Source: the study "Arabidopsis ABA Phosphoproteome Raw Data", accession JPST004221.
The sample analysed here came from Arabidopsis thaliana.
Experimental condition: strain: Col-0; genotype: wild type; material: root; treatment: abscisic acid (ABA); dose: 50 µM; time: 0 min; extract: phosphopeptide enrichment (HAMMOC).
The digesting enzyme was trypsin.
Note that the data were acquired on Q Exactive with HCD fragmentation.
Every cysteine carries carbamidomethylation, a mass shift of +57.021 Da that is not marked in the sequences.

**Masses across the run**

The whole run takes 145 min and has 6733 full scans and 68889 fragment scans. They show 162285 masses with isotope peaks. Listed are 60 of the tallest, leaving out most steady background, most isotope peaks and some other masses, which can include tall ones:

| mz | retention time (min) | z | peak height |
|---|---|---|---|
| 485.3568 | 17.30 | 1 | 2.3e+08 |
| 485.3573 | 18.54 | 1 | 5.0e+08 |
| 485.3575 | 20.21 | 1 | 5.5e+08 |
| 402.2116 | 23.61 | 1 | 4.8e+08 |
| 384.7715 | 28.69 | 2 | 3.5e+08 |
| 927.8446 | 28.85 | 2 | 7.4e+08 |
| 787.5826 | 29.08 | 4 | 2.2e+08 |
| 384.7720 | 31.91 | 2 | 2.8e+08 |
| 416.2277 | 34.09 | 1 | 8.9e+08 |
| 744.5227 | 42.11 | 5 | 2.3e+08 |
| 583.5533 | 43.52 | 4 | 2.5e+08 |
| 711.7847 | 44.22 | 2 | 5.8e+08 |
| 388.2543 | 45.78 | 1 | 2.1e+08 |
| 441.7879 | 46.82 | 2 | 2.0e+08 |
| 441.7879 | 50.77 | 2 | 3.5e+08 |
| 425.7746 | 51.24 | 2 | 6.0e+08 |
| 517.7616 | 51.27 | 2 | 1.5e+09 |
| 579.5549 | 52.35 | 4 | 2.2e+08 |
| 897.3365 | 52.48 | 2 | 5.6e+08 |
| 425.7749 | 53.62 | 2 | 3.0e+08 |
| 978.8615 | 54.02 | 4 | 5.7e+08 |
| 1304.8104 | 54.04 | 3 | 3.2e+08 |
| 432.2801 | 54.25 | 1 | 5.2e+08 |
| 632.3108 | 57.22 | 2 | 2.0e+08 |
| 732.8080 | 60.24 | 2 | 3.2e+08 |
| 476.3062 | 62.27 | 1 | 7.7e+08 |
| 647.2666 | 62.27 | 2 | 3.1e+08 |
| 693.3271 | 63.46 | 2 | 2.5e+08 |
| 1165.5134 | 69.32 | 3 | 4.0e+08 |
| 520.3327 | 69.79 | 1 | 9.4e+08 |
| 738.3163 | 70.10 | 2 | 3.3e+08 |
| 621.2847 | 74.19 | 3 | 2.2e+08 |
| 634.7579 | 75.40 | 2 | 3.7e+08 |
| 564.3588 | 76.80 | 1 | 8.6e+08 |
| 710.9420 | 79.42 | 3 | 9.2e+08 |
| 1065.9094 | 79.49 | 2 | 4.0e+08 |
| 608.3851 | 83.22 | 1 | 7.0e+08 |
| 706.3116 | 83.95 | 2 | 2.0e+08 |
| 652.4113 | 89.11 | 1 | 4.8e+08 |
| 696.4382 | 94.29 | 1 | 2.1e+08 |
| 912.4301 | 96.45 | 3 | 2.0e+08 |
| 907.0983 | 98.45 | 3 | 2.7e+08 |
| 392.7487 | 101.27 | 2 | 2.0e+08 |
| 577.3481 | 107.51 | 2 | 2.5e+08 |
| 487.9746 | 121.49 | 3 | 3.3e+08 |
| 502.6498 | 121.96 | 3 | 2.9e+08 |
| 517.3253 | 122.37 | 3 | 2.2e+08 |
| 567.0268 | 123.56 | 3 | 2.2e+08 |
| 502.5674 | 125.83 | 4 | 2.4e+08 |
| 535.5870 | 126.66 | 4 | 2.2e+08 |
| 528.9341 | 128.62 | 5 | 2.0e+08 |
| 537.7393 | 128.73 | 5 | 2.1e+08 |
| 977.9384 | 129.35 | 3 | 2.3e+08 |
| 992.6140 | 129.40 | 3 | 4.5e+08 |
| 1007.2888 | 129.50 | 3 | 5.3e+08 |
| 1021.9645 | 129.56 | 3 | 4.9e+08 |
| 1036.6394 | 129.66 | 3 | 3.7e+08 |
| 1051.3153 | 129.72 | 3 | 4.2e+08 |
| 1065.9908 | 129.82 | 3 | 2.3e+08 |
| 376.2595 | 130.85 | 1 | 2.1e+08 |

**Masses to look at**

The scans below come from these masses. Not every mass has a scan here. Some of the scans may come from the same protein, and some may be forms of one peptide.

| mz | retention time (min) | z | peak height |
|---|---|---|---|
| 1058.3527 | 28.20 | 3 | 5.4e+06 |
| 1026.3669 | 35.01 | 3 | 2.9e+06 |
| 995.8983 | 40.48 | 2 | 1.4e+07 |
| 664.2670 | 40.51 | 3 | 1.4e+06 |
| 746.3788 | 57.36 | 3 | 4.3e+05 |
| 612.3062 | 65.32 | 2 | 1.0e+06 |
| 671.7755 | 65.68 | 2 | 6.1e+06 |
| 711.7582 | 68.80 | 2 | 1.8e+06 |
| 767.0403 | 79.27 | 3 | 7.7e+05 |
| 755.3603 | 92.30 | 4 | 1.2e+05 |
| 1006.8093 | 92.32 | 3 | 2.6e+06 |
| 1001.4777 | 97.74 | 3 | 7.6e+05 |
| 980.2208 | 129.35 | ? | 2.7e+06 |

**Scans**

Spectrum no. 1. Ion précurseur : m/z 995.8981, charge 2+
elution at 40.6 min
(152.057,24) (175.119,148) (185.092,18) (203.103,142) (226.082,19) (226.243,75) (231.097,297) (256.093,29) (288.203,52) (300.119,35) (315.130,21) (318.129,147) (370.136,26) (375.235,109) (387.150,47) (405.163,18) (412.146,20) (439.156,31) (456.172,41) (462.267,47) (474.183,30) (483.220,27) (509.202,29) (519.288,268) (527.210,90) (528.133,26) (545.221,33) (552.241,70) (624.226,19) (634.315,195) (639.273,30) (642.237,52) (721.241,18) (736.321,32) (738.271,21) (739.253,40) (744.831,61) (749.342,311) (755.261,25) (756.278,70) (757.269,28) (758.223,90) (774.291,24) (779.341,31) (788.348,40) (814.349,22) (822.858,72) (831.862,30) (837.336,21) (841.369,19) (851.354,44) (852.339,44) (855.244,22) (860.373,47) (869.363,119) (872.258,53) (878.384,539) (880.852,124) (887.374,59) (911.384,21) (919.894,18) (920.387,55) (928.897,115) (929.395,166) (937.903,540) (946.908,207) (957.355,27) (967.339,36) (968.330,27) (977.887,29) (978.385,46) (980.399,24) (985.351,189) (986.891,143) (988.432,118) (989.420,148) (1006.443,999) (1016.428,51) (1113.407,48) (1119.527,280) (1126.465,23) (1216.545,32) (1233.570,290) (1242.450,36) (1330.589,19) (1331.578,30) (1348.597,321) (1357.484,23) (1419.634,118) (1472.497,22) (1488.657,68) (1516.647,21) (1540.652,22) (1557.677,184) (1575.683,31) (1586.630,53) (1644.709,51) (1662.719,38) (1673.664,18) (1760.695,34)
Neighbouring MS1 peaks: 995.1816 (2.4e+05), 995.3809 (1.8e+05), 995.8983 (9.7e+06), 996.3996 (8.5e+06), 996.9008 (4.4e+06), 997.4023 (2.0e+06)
Leading candidate: TESSS[+79.9663]ADNIQEDDGSSLR, almost certain, 99%
Protein: At5g04420 (T32M21_20, Q9LZ83)
Marked peaks: y1 (175.12) | a2 (203.10) | b2 (231.10) | y2 (288.20) | b3-H2O (300.12) | b3 (318.13) | y3 (375.24) | b4-H2O (387.15) | b4 (405.16) | y4 (462.27) | b5-H3PO4 (474.18) | y5 (519.29) | b6-H3PO4 (545.22) | y6 (634.32) | y14-H3PO4^2 (744.83) | y7 (749.34) | b7 (758.22) | b8-H3PO4 (774.29) | y15-H3PO4^2 (788.35) | y16-H3PO4^2 (831.86) | y15^2 (837.34) | b8-NH3 (855.24) | y8-H2O (860.37) | b8 (872.26) | y8 (878.38) | y16^2 (880.85) | b9-H3PO4 (887.37) | parent-H3PO4^2 (946.91) | a9 (957.36) | b9-H2O (967.34) | b9-NH3 (968.33) | b9 (985.35) | parent-H2O^2 (986.89) | y9-H2O (988.43) | y9-NH3 (989.42) | y9 (1006.44) | b10 (1113.41) | y10 (1119.53) | y11-NH3 (1216.55) | y11 (1233.57) | b11 (1242.45) | y12-H2O (1330.59) | y12-NH3 (1331.58) | y12 (1348.60) | b12 (1357.48) | y13 (1419.63) | b13 (1472.50) | y14-H3PO4 (1488.66) | y15-H3PO4 (1575.68) | y14 (1586.63) | y16-H3PO4 (1662.72) | y15 (1673.66) | y16 (1760.70)

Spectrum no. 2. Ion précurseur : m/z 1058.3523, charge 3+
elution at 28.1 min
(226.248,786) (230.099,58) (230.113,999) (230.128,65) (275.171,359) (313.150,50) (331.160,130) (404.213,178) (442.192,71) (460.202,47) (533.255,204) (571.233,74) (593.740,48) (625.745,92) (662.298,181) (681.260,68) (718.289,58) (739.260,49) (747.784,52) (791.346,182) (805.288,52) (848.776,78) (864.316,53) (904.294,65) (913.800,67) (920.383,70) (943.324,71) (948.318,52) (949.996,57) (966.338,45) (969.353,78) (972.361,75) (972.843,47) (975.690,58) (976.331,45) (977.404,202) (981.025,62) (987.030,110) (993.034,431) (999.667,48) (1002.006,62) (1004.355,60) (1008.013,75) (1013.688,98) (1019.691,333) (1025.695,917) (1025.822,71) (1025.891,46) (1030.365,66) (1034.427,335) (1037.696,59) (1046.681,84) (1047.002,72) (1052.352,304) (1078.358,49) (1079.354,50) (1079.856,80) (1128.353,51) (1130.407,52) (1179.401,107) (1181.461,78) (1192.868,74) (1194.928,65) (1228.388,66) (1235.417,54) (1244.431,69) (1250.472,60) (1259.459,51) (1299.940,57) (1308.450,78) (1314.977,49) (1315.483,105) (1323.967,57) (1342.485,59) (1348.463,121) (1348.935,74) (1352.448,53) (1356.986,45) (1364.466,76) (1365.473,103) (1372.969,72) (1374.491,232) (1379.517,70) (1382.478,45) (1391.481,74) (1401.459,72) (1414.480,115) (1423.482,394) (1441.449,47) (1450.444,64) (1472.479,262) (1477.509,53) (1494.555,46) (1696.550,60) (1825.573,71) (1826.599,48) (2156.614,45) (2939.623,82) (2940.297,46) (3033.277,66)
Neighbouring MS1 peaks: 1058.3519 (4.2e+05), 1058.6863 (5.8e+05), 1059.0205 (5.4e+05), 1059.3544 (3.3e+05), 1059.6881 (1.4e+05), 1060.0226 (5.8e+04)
Leading candidate: TQTEEEAEHES[+79.9663]DDDES[+79.9663]M[+15.9949]GGEEEEEAGK, almost certain, 99%
Protein: Guanine nucleotide-binding protein-like NSN1 (NSN1, Q9M8Z5)
Marked peaks: b2 (230.11) | y3 (275.17) | b3-H2O (313.15) | b3 (331.16) | y4 (404.21) | b4-H2O (442.19) | b4 (460.20) | y5 (533.26) | b5-H2O (571.23) | y12-H3PO4^2 (625.75) | y6 (662.30) | b6 (718.29) | y13^2 (739.26) | y14-H3PO4^2 (747.78) | y7 (791.35) | y15-H3PO4^2 (805.29) | b14^2 (848.78) | b15-H3PO4^2 (864.32) | b15-H2O^2 (904.29) | y8 (920.38) | y9 (977.40) | parent-H3PO4^3 (1025.70) | y10 (1034.43) | parent-H2O^3 (1052.35) | b19-H3PO4^2 (1078.36) | y19-H3PO4^2 (1079.35) | y19-H3PO4^2 M+1 (1079.86) | y19^2 (1128.35) | y21-H3PO4^2 (1179.40) | y11 (1181.46) | y20^2 (1192.87) | y21^2 (1228.39) | y12-H3PO4 (1250.47) | y23-H3PO4^2 (1308.45) | y12 (1348.46) | y24-H3PO4^2 (1372.97) | y13-H3PO4 (1379.52) | y25-H3PO4^2 (1423.48) | y25^2 (1472.48) | y13 (1477.51) | y14-H3PO4 (1494.56) | b14 (1696.55) | b15 (1825.57)

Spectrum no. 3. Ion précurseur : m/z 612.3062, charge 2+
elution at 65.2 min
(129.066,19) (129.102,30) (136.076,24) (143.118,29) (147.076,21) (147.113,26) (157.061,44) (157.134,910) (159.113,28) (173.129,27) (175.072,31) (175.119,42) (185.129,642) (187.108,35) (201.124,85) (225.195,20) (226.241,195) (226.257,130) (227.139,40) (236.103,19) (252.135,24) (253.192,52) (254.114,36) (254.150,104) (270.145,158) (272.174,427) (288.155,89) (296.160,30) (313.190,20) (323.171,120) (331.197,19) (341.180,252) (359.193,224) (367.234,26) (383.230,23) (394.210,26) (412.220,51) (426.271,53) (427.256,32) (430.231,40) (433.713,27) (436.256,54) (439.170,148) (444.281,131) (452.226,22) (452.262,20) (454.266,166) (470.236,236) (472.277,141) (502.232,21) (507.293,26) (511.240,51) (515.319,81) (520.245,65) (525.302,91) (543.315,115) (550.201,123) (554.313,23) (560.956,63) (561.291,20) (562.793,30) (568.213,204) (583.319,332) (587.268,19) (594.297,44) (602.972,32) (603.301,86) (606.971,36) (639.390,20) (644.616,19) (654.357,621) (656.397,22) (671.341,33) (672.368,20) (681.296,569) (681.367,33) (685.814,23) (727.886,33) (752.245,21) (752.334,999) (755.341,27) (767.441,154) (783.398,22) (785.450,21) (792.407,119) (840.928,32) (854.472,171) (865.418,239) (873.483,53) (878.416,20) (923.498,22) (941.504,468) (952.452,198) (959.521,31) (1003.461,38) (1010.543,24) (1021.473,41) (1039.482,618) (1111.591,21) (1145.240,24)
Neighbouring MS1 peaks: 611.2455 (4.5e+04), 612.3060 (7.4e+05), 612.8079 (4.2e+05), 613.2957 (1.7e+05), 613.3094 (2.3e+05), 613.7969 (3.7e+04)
Leading candidate: ALSSLAIES[+79.9663]PR, almost certain, 99%
Protein: Protein trichome berefringence-like 7 (TBL7, F4I037)
Marked peaks: int(SS-CO) (147.08) | int(SS-H2O) (157.06) | a2 (157.13) | int(LS-CO) (173.13) | int(SS) (175.07) | y1 (175.12) | b2 (185.13) | int(LS) (201.12) | b3-H2O (254.15) | int(LSS-H2O) (270.15) | y2 (272.17) | int(LSS) (288.16) | a4 (331.20) | b4-H2O (341.18) | b4 (359.19) | int(LAIE) (427.26) | y3 (439.17) | a5 (444.28) | b5-H2O (454.27) | y4-H3PO4 (470.24) | b5 (472.28) | y9-H2O^2 (511.24) | a6 (515.32) | y9^2 (520.25) | b6-H2O (525.30) | b6 (543.32) | y4-H2O (550.20) | y4 (568.21) | y5-H3PO4 (583.32) | parent-H2O^2 (603.30) | y6-H3PO4 (654.36) | b7 (656.40) | y5 (681.30) | y6 (752.33) | y7 (865.42) | y9-H3PO4 (941.50) | y9-H2O (1021.47) | y9 (1039.48)

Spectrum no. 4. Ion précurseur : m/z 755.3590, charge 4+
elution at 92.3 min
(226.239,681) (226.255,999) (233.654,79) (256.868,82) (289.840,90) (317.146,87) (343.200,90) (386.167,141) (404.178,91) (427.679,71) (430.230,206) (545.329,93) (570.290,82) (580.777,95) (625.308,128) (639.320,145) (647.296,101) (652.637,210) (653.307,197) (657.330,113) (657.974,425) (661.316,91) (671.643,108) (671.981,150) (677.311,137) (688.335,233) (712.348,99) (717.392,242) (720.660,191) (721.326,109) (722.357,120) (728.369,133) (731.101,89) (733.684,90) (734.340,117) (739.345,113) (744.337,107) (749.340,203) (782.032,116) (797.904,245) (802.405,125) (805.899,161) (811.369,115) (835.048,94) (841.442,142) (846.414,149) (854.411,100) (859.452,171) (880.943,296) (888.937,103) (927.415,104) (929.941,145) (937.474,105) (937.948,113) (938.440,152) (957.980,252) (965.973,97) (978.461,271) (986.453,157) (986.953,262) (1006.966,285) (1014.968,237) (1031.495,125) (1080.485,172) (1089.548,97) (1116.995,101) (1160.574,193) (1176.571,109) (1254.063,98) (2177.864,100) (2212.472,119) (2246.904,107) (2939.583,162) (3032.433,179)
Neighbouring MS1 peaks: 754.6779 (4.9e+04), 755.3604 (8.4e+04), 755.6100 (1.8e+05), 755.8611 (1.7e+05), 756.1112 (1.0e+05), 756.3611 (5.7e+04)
Leading candidate: TSQSIASLAM[+15.9949]GPPS[+79.9663]PSLHPSMQPSSSALR, more likely than not, 75%; or TSQSIASLAMGPPS[+79.9663]PSLHPSM[+15.9949]QPSSSALR, less likely, 15%
Too few site-determining ions to place the modification firmly.
Protein: Protein EMSY-LIKE 3 (EML3, F4K2F0)
Marked peaks for the leading candidate: b3 (317.15) | int(ASLA) (343.20) | b4-H2O (386.17) | b4 (404.18) | b6-H2O (570.29) | y18^3 (652.64) | y19^3 (671.64) | y19^3 M+1 (671.98) | y7 (717.39) | y20^3 (720.66) | y21^3 (744.34) | y22^3 (782.03) | y15^2 (797.90) | b9-H2O (841.44) | b9 (859.45) | b18-H3PO4^2 (880.94) | y19-H3PO4^2 (957.98) | b19^2 (978.46) | y19^2 (1006.97) | y20-H3PO4^2 (1031.50) | y20^2 (1080.49) | b12 (1160.57)

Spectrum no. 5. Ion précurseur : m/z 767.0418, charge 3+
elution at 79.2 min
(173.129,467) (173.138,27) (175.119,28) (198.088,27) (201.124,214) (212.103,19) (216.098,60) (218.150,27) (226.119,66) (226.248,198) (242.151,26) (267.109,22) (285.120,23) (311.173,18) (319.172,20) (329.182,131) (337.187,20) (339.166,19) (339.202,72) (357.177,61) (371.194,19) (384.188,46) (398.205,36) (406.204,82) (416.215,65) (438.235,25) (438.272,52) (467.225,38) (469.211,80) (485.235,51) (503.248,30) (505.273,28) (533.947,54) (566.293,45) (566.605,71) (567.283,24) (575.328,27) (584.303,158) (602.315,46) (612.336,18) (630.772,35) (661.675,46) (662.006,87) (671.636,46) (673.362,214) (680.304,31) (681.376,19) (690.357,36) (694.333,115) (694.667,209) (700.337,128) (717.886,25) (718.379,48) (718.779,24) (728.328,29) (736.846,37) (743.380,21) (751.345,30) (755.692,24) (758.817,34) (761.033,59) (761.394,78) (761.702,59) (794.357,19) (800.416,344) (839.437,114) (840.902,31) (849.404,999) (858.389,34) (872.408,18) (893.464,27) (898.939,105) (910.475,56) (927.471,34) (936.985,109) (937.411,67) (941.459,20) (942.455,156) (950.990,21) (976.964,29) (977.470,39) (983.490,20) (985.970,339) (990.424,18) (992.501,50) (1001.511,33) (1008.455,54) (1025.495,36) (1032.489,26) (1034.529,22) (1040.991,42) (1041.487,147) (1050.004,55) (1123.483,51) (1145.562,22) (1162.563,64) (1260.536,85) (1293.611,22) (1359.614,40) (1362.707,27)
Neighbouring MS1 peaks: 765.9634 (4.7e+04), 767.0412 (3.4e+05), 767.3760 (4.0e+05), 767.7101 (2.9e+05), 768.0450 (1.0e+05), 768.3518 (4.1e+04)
Leading candidate: SLQSSVPQLVHDAPS[+79.9663]PAVSGSR, almost certain, 99%
Protein: Protein EMSY-LIKE 3 (EML3, F4K2F0)
Marked peaks: a2 (173.13) | y1 (175.12) | int(QS-H2O) (198.09) | b2 (201.12) | int(QS) (216.10) | int(PQ) (226.12) | int(LQ) (242.15) | b3-H2O (311.17) | y3 (319.17) | b3 (329.18) | y7^2 (337.19) | int(PQL) (339.20) | int(SSVP) (371.19) | b4-H2O (398.21) | y4 (406.20) | b4 (416.22) | int(VPQL) (438.27) | y9^2 (469.21) | b5-H2O (485.24) | b5 (503.25) | y5 (505.27) | int(PQLVH) (575.33) | b6-H2O (584.30) | b6 (602.32) | y12^2 (630.77) | y7 (673.36) | y13^2 (680.30) | int(PQLVHD) (690.36) | y20^3 (700.34) | y14^2 (736.85) | parent-H2O^3 (761.03) | y16-H3PO4^2 (800.42) | y9-H3PO4 (839.44) | y16^2 (849.40) | y18-H3PO4^2 (893.46) | y17^2 (898.94) | y10-H3PO4 (910.48) | y19-H3PO4^2 (936.99) | y9 (937.41) | y18^2 (942.46) | y19-H2O^2 (976.96) | y19-H2O^2 M+1 (977.47) | y19^2 (985.97) | y10 (1008.46) | y11-H3PO4 (1025.50) | y20-H2O^2 (1040.99) | y20-NH3^2 (1041.49) | y20^2 (1050.00) | y11 (1123.48) | y12-H3PO4 (1162.56) | y12 (1260.54) | y13 (1359.61) | b13 (1362.71)

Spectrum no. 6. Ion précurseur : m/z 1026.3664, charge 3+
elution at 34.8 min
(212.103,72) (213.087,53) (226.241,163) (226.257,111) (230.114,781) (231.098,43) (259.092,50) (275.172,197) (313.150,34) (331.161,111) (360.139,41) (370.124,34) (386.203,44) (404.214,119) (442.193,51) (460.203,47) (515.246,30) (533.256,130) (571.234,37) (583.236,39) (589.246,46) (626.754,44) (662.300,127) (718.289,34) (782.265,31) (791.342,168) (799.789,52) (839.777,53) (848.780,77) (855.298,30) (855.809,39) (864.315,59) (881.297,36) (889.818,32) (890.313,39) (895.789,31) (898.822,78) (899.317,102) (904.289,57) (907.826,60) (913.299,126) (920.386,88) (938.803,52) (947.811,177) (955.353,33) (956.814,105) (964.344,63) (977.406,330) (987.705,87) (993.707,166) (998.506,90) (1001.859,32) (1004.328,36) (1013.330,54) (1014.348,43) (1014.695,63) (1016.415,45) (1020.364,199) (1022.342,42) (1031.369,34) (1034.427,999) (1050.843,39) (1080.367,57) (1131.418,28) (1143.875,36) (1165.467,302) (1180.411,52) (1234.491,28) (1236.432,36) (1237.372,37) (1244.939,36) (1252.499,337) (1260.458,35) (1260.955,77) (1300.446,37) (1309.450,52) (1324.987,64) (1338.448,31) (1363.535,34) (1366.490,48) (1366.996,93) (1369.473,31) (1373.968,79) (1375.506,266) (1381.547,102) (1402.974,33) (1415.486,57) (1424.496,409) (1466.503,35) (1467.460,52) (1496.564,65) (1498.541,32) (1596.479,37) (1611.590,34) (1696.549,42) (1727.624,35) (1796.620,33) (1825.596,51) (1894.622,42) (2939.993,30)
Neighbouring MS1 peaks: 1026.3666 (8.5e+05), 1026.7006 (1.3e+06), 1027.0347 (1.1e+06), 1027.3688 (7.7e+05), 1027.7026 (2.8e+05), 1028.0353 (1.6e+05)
Compared with scan 2, the neutral mass is about 95.96 Da lighter. Recurring here: scan 2's y3, y4, y5, y6, y7, y8, y9 and y10. Shifted by that mass, divided by the ion's charge: scan 2's y12 to 1252.50, y13 to 1381.55, y19^2 to 1080.37, y21^2 to 1180.41, y25^2 to 1424.50.
Leading candidate: TQTEEEAEHES[+79.9663]DDDESMGGEEEEEAGK, almost certain, 99%
Protein: Guanine nucleotide-binding protein-like NSN1 (NSN1, Q9M8Z5)
Marked peaks: b2-H2O (212.10) | b2-NH3 (213.09) | b2 (230.11) | int(TE) (231.10) | int(EE) (259.09) | y3 (275.17) | b3-H2O (313.15) | b3 (331.16) | int(TEE) (360.14) | y4-H2O (386.20) | y4 (404.21) | b4-H2O (442.19) | b4 (460.20) | y5-H2O (515.25) | y5 (533.26) | b5-H2O (571.23) | y11^2 (583.24) | b5 (589.25) | y12^2 (626.75) | y6 (662.30) | b6 (718.29) | b13-H2O^2 (782.27) | y7 (791.34) | b14-H3PO4^2 (799.79) | b14-H2O^2 (839.78) | b14^2 (848.78) | y16-NH3^2 (855.30) | b15-H3PO4^2 (864.32) | b15-H2O^2 (904.29) | b16-H3PO4^2 (907.83) | b15^2 (913.30) | y8 (920.39) | y17-NH3^2 (938.80) | b16-H2O^2 (947.81) | b16^2 (956.81) | y9 (977.41) | parent-H3PO4^3 (993.71) | b18-H3PO4^2 (1001.86) | b17-H2O^2 (1013.33) | y10-H2O (1016.42) | parent-H2O^3 (1020.36) | b17^2 (1022.34) | y19-H3PO4^2 (1031.37) | y10 (1034.43) | b18^2 (1050.84) | y19^2 (1080.37) | y21-H3PO4^2 (1131.42) | b20^2 (1143.88) | y11 (1165.47) | y21^2 (1180.41) | y12-H2O (1234.49) | y12 (1252.50) | y23-H3PO4^2 (1260.46) | y23-H3PO4^2 M+1 (1260.96) | y23-H2O^2 (1300.45) | y23^2 (1309.45) | y24-H3PO4^2 (1324.99) | y13-H2O (1363.54) | y24^2 (1373.97) | y25-H3PO4^2 (1375.51) | y13 (1381.55) | y25-H2O^2 (1415.49) | y25^2 (1424.50) | b12 (1466.50) | y14 (1496.56) | y15 (1611.59) | b14 (1696.55) | b15-H3PO4 (1727.62) | b15 (1825.60) | b16-H2O (1894.62)

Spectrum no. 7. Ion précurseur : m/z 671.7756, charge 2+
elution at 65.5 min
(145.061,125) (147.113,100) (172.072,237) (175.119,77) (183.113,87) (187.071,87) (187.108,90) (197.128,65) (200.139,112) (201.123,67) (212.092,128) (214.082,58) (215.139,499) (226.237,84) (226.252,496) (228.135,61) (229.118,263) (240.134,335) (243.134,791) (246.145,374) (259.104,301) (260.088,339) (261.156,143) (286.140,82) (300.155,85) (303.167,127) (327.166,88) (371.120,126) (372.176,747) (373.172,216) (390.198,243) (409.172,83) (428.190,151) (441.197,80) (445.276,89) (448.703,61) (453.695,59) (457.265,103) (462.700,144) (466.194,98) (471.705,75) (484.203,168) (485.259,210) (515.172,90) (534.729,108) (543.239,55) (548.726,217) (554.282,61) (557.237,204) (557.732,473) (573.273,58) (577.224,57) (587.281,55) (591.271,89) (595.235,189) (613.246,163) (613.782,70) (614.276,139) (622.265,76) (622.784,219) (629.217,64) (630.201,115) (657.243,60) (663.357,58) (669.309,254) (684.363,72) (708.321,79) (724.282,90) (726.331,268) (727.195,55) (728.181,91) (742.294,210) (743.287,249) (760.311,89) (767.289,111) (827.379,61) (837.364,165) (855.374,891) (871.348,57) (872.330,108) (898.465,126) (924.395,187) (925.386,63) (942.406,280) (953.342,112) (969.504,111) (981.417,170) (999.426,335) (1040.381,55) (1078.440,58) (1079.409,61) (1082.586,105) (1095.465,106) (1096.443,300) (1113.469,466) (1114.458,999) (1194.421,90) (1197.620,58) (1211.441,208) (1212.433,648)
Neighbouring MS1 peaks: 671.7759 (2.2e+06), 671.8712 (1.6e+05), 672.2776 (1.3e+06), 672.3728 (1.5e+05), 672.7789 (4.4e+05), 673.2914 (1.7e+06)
Leading candidate: LEEIS[+79.9663]DGESGNI, almost certain, 99%
Protein: Protein EMSY-LIKE 3 (EML3, F4K2F0)
Marked peaks: int(SG) (145.06) | int(GN) (172.07) | int(GE) (187.07) | a2 (215.14) | y2-H2O (228.14) | y2-NH3 (229.12) | b2 (243.13) | y2 (246.15) | int(SGN) (259.10) | y3-NH3 (286.14) | y3 (303.17) | b3 (372.18) | y4-NH3 (373.17) | y4 (390.20) | a4 (457.27) | b4 (485.26) | b5-H3PO4 (554.28) | parent-H3PO4^2 (622.78) | b6-H3PO4 (669.31) | b7-H3PO4 (726.33) | y8-H3PO4 (760.31) | b6 (767.29) | b8-H3PO4 (855.37) | b9-H3PO4 (942.41) | b8 (953.34) | b10-H3PO4 (999.43) | b9 (1040.38) | b11-H3PO4 (1113.47) | b11-NH3 (1194.42) | b11 (1211.44) | y11-NH3 (1212.43)
Likely also present: RIEDAVVDALNK, charge 2, m/z 671.87; its peaks: y1 (147.11) | y2 (261.16) | y4 (445.28) | b6 (684.36) | b8 (898.47) | b9 (969.50) | b10 (1082.59)

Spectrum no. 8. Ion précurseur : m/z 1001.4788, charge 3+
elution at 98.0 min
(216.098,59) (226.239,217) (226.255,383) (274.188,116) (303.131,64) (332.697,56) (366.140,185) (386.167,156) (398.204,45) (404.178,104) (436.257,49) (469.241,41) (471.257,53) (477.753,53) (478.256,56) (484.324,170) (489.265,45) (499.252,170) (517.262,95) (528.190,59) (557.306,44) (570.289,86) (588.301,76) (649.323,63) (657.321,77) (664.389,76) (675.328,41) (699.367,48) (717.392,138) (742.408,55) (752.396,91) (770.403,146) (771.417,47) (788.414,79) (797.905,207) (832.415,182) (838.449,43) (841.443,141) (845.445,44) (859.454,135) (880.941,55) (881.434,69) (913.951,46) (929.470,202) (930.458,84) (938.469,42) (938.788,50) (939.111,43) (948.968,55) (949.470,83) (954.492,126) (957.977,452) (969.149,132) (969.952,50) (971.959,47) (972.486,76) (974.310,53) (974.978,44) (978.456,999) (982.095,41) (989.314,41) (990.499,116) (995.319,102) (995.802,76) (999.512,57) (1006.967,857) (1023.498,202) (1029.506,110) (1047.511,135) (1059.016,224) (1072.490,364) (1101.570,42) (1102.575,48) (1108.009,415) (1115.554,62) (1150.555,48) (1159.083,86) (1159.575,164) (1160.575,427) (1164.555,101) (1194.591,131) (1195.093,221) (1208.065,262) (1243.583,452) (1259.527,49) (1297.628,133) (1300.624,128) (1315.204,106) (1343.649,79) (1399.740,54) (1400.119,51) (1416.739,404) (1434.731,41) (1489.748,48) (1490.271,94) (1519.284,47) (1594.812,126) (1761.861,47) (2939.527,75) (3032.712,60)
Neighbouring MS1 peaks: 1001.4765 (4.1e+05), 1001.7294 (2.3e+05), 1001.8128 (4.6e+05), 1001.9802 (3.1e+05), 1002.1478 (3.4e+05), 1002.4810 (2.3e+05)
Leading candidate: TSQSIASLAMGPPS[+79.9663]PSLHPSMQPSSSALR, almost certain, 99%
Protein: Protein EMSY-LIKE 3 (EML3, F4K2F0)
Marked peaks: int(SQ) (216.10) | int(SQS) (303.13) | b4-H2O (386.17) | b4 (404.18) | a5 (489.27) | b5-H2O (499.25) | b5 (517.26) | b6-H2O (570.29) | b6 (588.30) | y12^2 (649.32) | b7-H2O (657.32) | b7 (675.33) | y7 (717.39) | b8-H2O (770.40) | b8 (788.41) | y15^2 (797.91) | y16-H3PO4^2 (832.42) | b9-H2O (841.44) | y8 (845.45) | b9 (859.45) | y17-H3PO4^2 (880.94) | y18-H3PO4^2 (929.47) | y27^3 (938.79) | y19-H3PO4^2 (957.98) | y18-NH3^2 (969.95) | b10-H2O (972.49) | y18^2 (978.46) | b10 (990.50) | parent-NH3^3 (995.80) | y19^2 (1006.97) | y20-H3PO4^2 (1023.50) | b11-H2O (1029.51) | b11 (1047.51) | y21-H3PO4^2 (1059.02) | y20^2 (1072.49) | y21^2 (1108.01) | y22-H3PO4^2 (1115.55) | y23-H3PO4^2 (1159.08) | y23-H3PO4^2 M+1 (1159.58) | y11 (1160.58) | y22^2 (1164.56) | y24-H3PO4^2 (1194.59) | y24-H3PO4^2 M+1 (1195.09) | y23^2 (1208.07) | y24^2 (1243.58) | y12 (1297.63) | y26^2 (1343.65) | y15 (1594.81)

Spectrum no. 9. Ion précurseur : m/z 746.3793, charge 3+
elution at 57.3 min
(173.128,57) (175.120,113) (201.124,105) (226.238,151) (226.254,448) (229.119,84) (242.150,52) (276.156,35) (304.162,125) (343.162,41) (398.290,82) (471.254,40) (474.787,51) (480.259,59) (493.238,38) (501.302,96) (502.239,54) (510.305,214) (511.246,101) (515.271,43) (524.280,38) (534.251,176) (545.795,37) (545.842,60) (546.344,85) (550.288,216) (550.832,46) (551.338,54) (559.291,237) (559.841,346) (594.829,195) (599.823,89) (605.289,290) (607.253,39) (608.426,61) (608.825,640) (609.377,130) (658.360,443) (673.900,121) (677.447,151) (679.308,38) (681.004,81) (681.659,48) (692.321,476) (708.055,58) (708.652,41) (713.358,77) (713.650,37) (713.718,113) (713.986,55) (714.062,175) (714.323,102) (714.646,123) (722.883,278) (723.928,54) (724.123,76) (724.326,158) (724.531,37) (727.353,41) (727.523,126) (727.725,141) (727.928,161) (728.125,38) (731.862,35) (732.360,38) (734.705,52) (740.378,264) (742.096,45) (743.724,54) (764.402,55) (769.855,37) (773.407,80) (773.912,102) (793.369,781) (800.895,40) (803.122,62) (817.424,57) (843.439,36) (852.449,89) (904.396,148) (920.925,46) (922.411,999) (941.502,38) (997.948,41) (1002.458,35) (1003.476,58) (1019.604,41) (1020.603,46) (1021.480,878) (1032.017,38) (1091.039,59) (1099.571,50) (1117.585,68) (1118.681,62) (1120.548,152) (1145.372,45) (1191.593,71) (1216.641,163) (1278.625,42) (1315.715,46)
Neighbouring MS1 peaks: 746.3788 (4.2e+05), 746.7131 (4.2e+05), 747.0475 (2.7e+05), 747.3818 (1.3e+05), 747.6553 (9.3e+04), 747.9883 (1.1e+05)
Leading candidate: LKRPLS[+79.9663]PSSAVVETSATEER, highly likely, 95%
Protein: AP2-like ethylene-responsive transcription factor SNZ (At1g01840, Q9LQ71)
Marked peaks: y1 (175.12) | int(VE-CO) (201.12) | int(VE) (229.12) | y2 (304.16) | int(PSSA) (343.16) | b3 (398.29) | b8-H2O^2 (471.25) | b9-H3PO4^2 (474.79) | b8^2 (480.26) | y9-H2O^2 (502.24) | b10-H3PO4^2 (510.31) | y9^2 (511.25) | y4 (534.25) | b10-H2O^2 (550.29) | b10^2 (559.29) | b11-H3PO4^2 (559.84) | b11-H2O^2 (599.82) | y5 (605.29) | b5 (608.43) | b11^2 (608.83) | b12-H3PO4^2 (609.38) | b12^2 (658.36) | b13-H3PO4^2 (673.90) | b6-H3PO4 (677.45) | y6 (692.32) | parent-H3PO4^3 (713.72) | b13^2 (722.88) | y14^2 (731.86) | y14^2 M+1 (732.36) | parent-H2O^3 (740.38) | b14-H2O^2 (764.40) | b14^2 (773.41) | b14^2 M+1 (773.91) | y7 (793.37) | b16-H2O^2 (843.44) | b16^2 (852.45) | y8-H2O (904.40) | y8 (922.41) | b8-H2O (941.50) | y9-H2O (1003.48) | b10-H3PO4 (1019.60) | b10-H3PO4 M+1 (1020.60) | y9 (1021.48) | b19^2 (1032.02) | b10-H2O (1099.57) | b10 (1117.59) | b11-H3PO4 (1118.68) | y10 (1120.55) | y11 (1191.59) | b11 (1216.64) | y12 (1278.63) | b12 (1315.72)

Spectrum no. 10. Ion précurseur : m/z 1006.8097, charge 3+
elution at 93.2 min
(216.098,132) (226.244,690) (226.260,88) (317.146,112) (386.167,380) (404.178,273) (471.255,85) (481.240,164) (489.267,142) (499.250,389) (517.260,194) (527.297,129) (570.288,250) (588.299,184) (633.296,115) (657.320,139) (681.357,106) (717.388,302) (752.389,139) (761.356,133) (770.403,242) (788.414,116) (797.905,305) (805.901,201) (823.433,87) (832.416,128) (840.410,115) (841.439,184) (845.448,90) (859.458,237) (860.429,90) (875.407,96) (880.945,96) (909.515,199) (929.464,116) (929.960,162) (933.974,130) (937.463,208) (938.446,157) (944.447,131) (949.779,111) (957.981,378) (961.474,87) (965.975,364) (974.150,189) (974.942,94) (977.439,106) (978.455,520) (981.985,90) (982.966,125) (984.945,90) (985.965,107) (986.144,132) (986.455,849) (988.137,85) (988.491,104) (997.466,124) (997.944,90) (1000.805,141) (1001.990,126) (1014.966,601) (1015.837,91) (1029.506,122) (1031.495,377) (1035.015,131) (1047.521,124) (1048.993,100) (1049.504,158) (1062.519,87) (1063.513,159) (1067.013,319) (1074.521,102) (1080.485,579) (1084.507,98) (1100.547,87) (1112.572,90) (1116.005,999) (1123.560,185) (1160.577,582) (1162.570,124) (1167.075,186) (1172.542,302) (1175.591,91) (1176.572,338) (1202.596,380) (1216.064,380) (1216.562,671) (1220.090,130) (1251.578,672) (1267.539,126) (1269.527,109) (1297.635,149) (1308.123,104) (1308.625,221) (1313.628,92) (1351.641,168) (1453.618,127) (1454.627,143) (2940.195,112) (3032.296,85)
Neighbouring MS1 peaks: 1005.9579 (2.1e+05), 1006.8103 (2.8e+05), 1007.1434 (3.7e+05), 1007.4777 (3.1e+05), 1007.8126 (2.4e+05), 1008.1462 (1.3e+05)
Relative to scan 8, the neutral mass is about 15.99 Da heavier. Shared peaks include that scan's b4, b5, b6, b8, b9, b11, y7 and y8. Shifted by that mass, divided by the ion's charge: scan 8's y11 to 1176.57, y12 to 1313.63, y12^2 to 657.32, y15^2 to 805.90, y18^2 to 986.46.
Leading candidate: TSQSIASLAMGPPS[+79.9663]PSLHPSM[+15.9949]QPSSSALR, more likely than not, 80%; or TSQSIASLAM[+15.9949]GPPS[+79.9663]PSLHPSMQPSSSALR, less likely, 10%; or TSQSIASLAMGP[+15.9949]PS[+79.9663]PSLHPSMQPSSSALR, less likely, 5%
Too few site-determining ions to place the modification firmly.
Protein: Protein EMSY-LIKE 3 (EML3, F4K2F0)
Marked peaks for the leading candidate: int(SQ) (216.10) | b3 (317.15) | b4-H2O (386.17) | b4 (404.18) | a5 (489.27) | b5-H2O (499.25) | b5 (517.26) | b6-H2O (570.29) | b6 (588.30) | y12^2 (657.32) | y7 (717.39) | b8-H2O (770.40) | b8 (788.41) | y15^2 (805.90) | y16-H3PO4^2 (840.41) | b9-H2O (841.44) | y8 (845.45) | b9 (859.46) | y18-H3PO4^2 (937.46) | y19-H3PO4^2 (965.98) | parent-H3PO4^3 (974.15) | y19-CH4SO^2 (982.97) | y18^2 (986.46) | parent-H2O^3 (1000.81) | y19^2 (1014.97) | b11-H2O (1029.51) | y20-H3PO4^2 (1031.50) | b11 (1047.52) | y21-H3PO4^2 (1067.01) | y20^2 (1080.49) | y11-CH4SO (1112.57) | y21^2 (1116.01) | y22-H3PO4^2 (1123.56) | y23-H3PO4^2 (1167.08) | y22^2 (1172.54) | y11 (1176.57) | y24-H3PO4^2 (1202.60) | y23^2 (1216.06) | y23^2 M+1 (1216.56) | y24^2 (1251.58) | y25^2 (1308.12) | y25^2 M+1 (1308.63) | y12 (1313.63) | y26^2 (1351.64)

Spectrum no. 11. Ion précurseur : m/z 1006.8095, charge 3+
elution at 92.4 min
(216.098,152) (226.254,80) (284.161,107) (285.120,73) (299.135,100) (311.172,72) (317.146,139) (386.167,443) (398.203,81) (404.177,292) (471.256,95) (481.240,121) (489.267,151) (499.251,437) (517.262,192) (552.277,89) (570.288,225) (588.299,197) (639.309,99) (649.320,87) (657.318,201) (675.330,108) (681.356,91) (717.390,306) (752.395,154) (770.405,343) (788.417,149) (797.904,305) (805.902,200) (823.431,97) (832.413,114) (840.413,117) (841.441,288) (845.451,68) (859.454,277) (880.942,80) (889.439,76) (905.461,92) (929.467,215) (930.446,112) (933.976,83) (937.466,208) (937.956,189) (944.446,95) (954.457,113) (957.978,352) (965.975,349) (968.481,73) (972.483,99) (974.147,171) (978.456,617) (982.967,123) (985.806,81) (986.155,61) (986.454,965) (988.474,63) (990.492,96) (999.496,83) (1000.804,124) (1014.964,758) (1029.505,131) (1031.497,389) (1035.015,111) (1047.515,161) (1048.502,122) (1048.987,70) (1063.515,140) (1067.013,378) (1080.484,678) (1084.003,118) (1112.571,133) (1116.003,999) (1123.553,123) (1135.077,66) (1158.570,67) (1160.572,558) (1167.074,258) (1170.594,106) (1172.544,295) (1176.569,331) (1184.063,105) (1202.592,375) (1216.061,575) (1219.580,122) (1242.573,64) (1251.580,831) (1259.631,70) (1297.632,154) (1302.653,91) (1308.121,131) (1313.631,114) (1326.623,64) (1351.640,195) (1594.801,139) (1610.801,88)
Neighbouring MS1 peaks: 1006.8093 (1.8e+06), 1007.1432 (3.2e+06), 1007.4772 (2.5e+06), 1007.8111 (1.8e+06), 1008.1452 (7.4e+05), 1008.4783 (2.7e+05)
Compared with scan 8, the neutral mass is about 15.99 Da heavier. The peaks in common include that scan's b6, b7, b8, b9, b10, b11, y7 and y8. Moved by the same mass, divided by the ion's charge: scan 8's y11 to 1176.57, y12 to 1313.63, y12^2 to 657.32, y15 to 1610.80, y15^2 to 805.90.
Leading candidate: TSQSIASLAMGPPS[+79.9663]PSLHPSM[+15.9949]QPSSSALR, about even, 60%; or TSQSIASLAMGP[+15.9949]PS[+79.9663]PSLHPSMQPSSSALR, less likely, 20%; or TSQSIASLAM[+15.9949]GPPS[+79.9663]PSLHPSMQPSSSALR, less likely, 10%
Too few site-determining ions to place the modification firmly.
Protein: Protein EMSY-LIKE 3 (EML3, F4K2F0)
Marked peaks for the leading candidate: int(SQ) (216.10) | b3-H2O (299.14) | b3 (317.15) | b4-H2O (386.17) | b4 (404.18) | a5 (489.27) | b5-H2O (499.25) | b5 (517.26) | b6-H2O (570.29) | b6 (588.30) | y12^2 (657.32) | b7 (675.33) | y7 (717.39) | b8-H2O (770.41) | b8 (788.42) | y15^2 (805.90) | y16-H3PO4^2 (840.41) | b9-H2O (841.44) | y8 (845.45) | b9 (859.45) | y18-H3PO4^2 (937.47) | y18-CH4SO^2 (954.46) | y19-H3PO4^2 (965.98) | b10-H2O (972.48) | parent-H3PO4^3 (974.15) | y19-CH4SO^2 (982.97) | y18^2 (986.45) | b10 (990.49) | parent-H2O^3 (1000.80) | y19^2 (1014.96) | b11-H2O (1029.51) | y20-H3PO4^2 (1031.50) | b11 (1047.52) | y21-H3PO4^2 (1067.01) | y20^2 (1080.48) | y21-CH4SO^2 (1084.00) | y11-CH4SO (1112.57) | y21^2 (1116.00) | y22-H3PO4^2 (1123.55) | y23-H3PO4^2 (1167.07) | y22^2 (1172.54) | y11 (1176.57) | y23-CH4SO^2 (1184.06) | y24-H3PO4^2 (1202.59) | y23^2 (1216.06) | y24-CH4SO^2 (1219.58) | y24-H2O^2 (1242.57) | y24^2 (1251.58) | y26-H3PO4^2 (1302.65) | y25^2 (1308.12) | y12 (1313.63) | y26^2 (1351.64) | y15 (1610.80)

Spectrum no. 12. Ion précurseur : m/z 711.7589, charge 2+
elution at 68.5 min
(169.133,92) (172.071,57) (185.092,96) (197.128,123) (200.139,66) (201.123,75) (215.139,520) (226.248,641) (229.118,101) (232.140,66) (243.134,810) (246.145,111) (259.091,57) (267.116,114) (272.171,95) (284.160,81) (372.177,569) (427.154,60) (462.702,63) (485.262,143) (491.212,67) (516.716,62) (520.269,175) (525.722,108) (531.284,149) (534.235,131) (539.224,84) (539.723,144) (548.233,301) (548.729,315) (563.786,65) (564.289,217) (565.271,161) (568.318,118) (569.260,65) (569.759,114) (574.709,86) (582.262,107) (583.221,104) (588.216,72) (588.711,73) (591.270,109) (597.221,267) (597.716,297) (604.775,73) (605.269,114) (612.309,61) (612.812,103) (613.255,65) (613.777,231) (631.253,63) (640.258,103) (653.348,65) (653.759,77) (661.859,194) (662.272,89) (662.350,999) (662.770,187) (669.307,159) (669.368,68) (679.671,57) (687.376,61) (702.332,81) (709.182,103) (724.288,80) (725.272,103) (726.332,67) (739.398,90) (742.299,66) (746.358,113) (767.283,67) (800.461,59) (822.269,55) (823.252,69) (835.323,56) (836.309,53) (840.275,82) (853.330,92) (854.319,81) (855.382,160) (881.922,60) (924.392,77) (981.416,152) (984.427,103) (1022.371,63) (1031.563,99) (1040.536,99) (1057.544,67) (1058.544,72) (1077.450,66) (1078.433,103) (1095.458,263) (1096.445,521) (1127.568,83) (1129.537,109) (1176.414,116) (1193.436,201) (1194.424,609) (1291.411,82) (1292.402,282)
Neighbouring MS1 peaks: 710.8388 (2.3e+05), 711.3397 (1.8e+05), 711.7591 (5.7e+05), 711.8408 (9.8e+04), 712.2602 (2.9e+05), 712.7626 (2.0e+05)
Against scan 7, the neutral mass is about 79.97 Da heavier. Recurring here: scan 7's b2, b3, b4, b6 and y2. Shifted by that mass: that scan's b11 to 1291.41.
Leading candidate: LEEIS[+79.9663]DGES[+79.9663]GNI, almost certain, 99%
Protein: Protein EMSY-LIKE 3 (EML3, F4K2F0)
Marked peaks: a2 (215.14) | y2-NH3 (229.12) | b2 (243.13) | y2 (246.15) | b3 (372.18) | b4 (485.26) | parent-H3PO4^2 (662.77) | b6-H3PO4 (669.31) | b7-H3PO4 (726.33) | b6 (767.28) | y8-H3PO4 (840.28) | b9-H3PO4 (1022.37) | b11-H3PO4 (1193.44) | b11 (1291.41) | y11-NH3 (1292.40)

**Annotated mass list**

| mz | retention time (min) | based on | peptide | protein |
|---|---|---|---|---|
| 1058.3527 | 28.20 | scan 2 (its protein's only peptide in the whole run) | TQTEEEAEHES[+79.9663]DDDES[+79.9663]M[+15.9949]GGEEEEEAGK | NSN1 (rests on one peptide) |
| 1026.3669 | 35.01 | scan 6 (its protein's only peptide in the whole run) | TQTEEEAEHES[+79.9663]DDDESMGGEEEEEAGK | NSN1 (rests on one peptide) |
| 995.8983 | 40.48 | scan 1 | TESSS[+79.9663]ADNIQEDDGSSLR | At5g04420 (Q9LZ83) |
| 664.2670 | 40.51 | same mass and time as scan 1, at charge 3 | TESSS[+79.9663]ADNIQEDDGSSLR | At5g04420 (Q9LZ83) |
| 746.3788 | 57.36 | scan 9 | LKRPLS[+79.9663]PSSAVVETSATEER | AP2-like ethylene-responsive transcription factor SNZ (Q9LQ71) |
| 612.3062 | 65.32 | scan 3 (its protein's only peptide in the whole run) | ALSSLAIES[+79.9663]PR | TBL7 (rests on one peptide) |
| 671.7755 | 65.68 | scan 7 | LEEIS[+79.9663]DGESGNI | EML3 |
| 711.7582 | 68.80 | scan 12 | LEEIS[+79.9663]DGES[+79.9663]GNI | EML3 |
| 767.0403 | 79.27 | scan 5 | SLQSSVPQLVHDAPS[+79.9663]PAVSGSR | EML3 |
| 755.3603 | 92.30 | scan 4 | TSQSIASLAM[+15.9949]GPPS[+79.9663]PSLHPSMQPSSSALR (site uncertain) | EML3 |
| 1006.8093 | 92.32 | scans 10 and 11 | TSQSIASLAMGPPS[+79.9663]PSLHPSM[+15.9949]QPSSSALR (site uncertain) | EML3 |
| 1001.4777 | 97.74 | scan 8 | TSQSIASLAMGPPS[+79.9663]PSLHPSMQPSSSALR | EML3 |
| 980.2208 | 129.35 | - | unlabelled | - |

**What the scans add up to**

- Scans 4, 5, 7, 8, 10, 11 and 12: 3 peptides of Protein EMSY-LIKE 3 (EML3, F4K2F0). These scans cover residues 122-143, 148-176 and 386-397 of its 397 residues.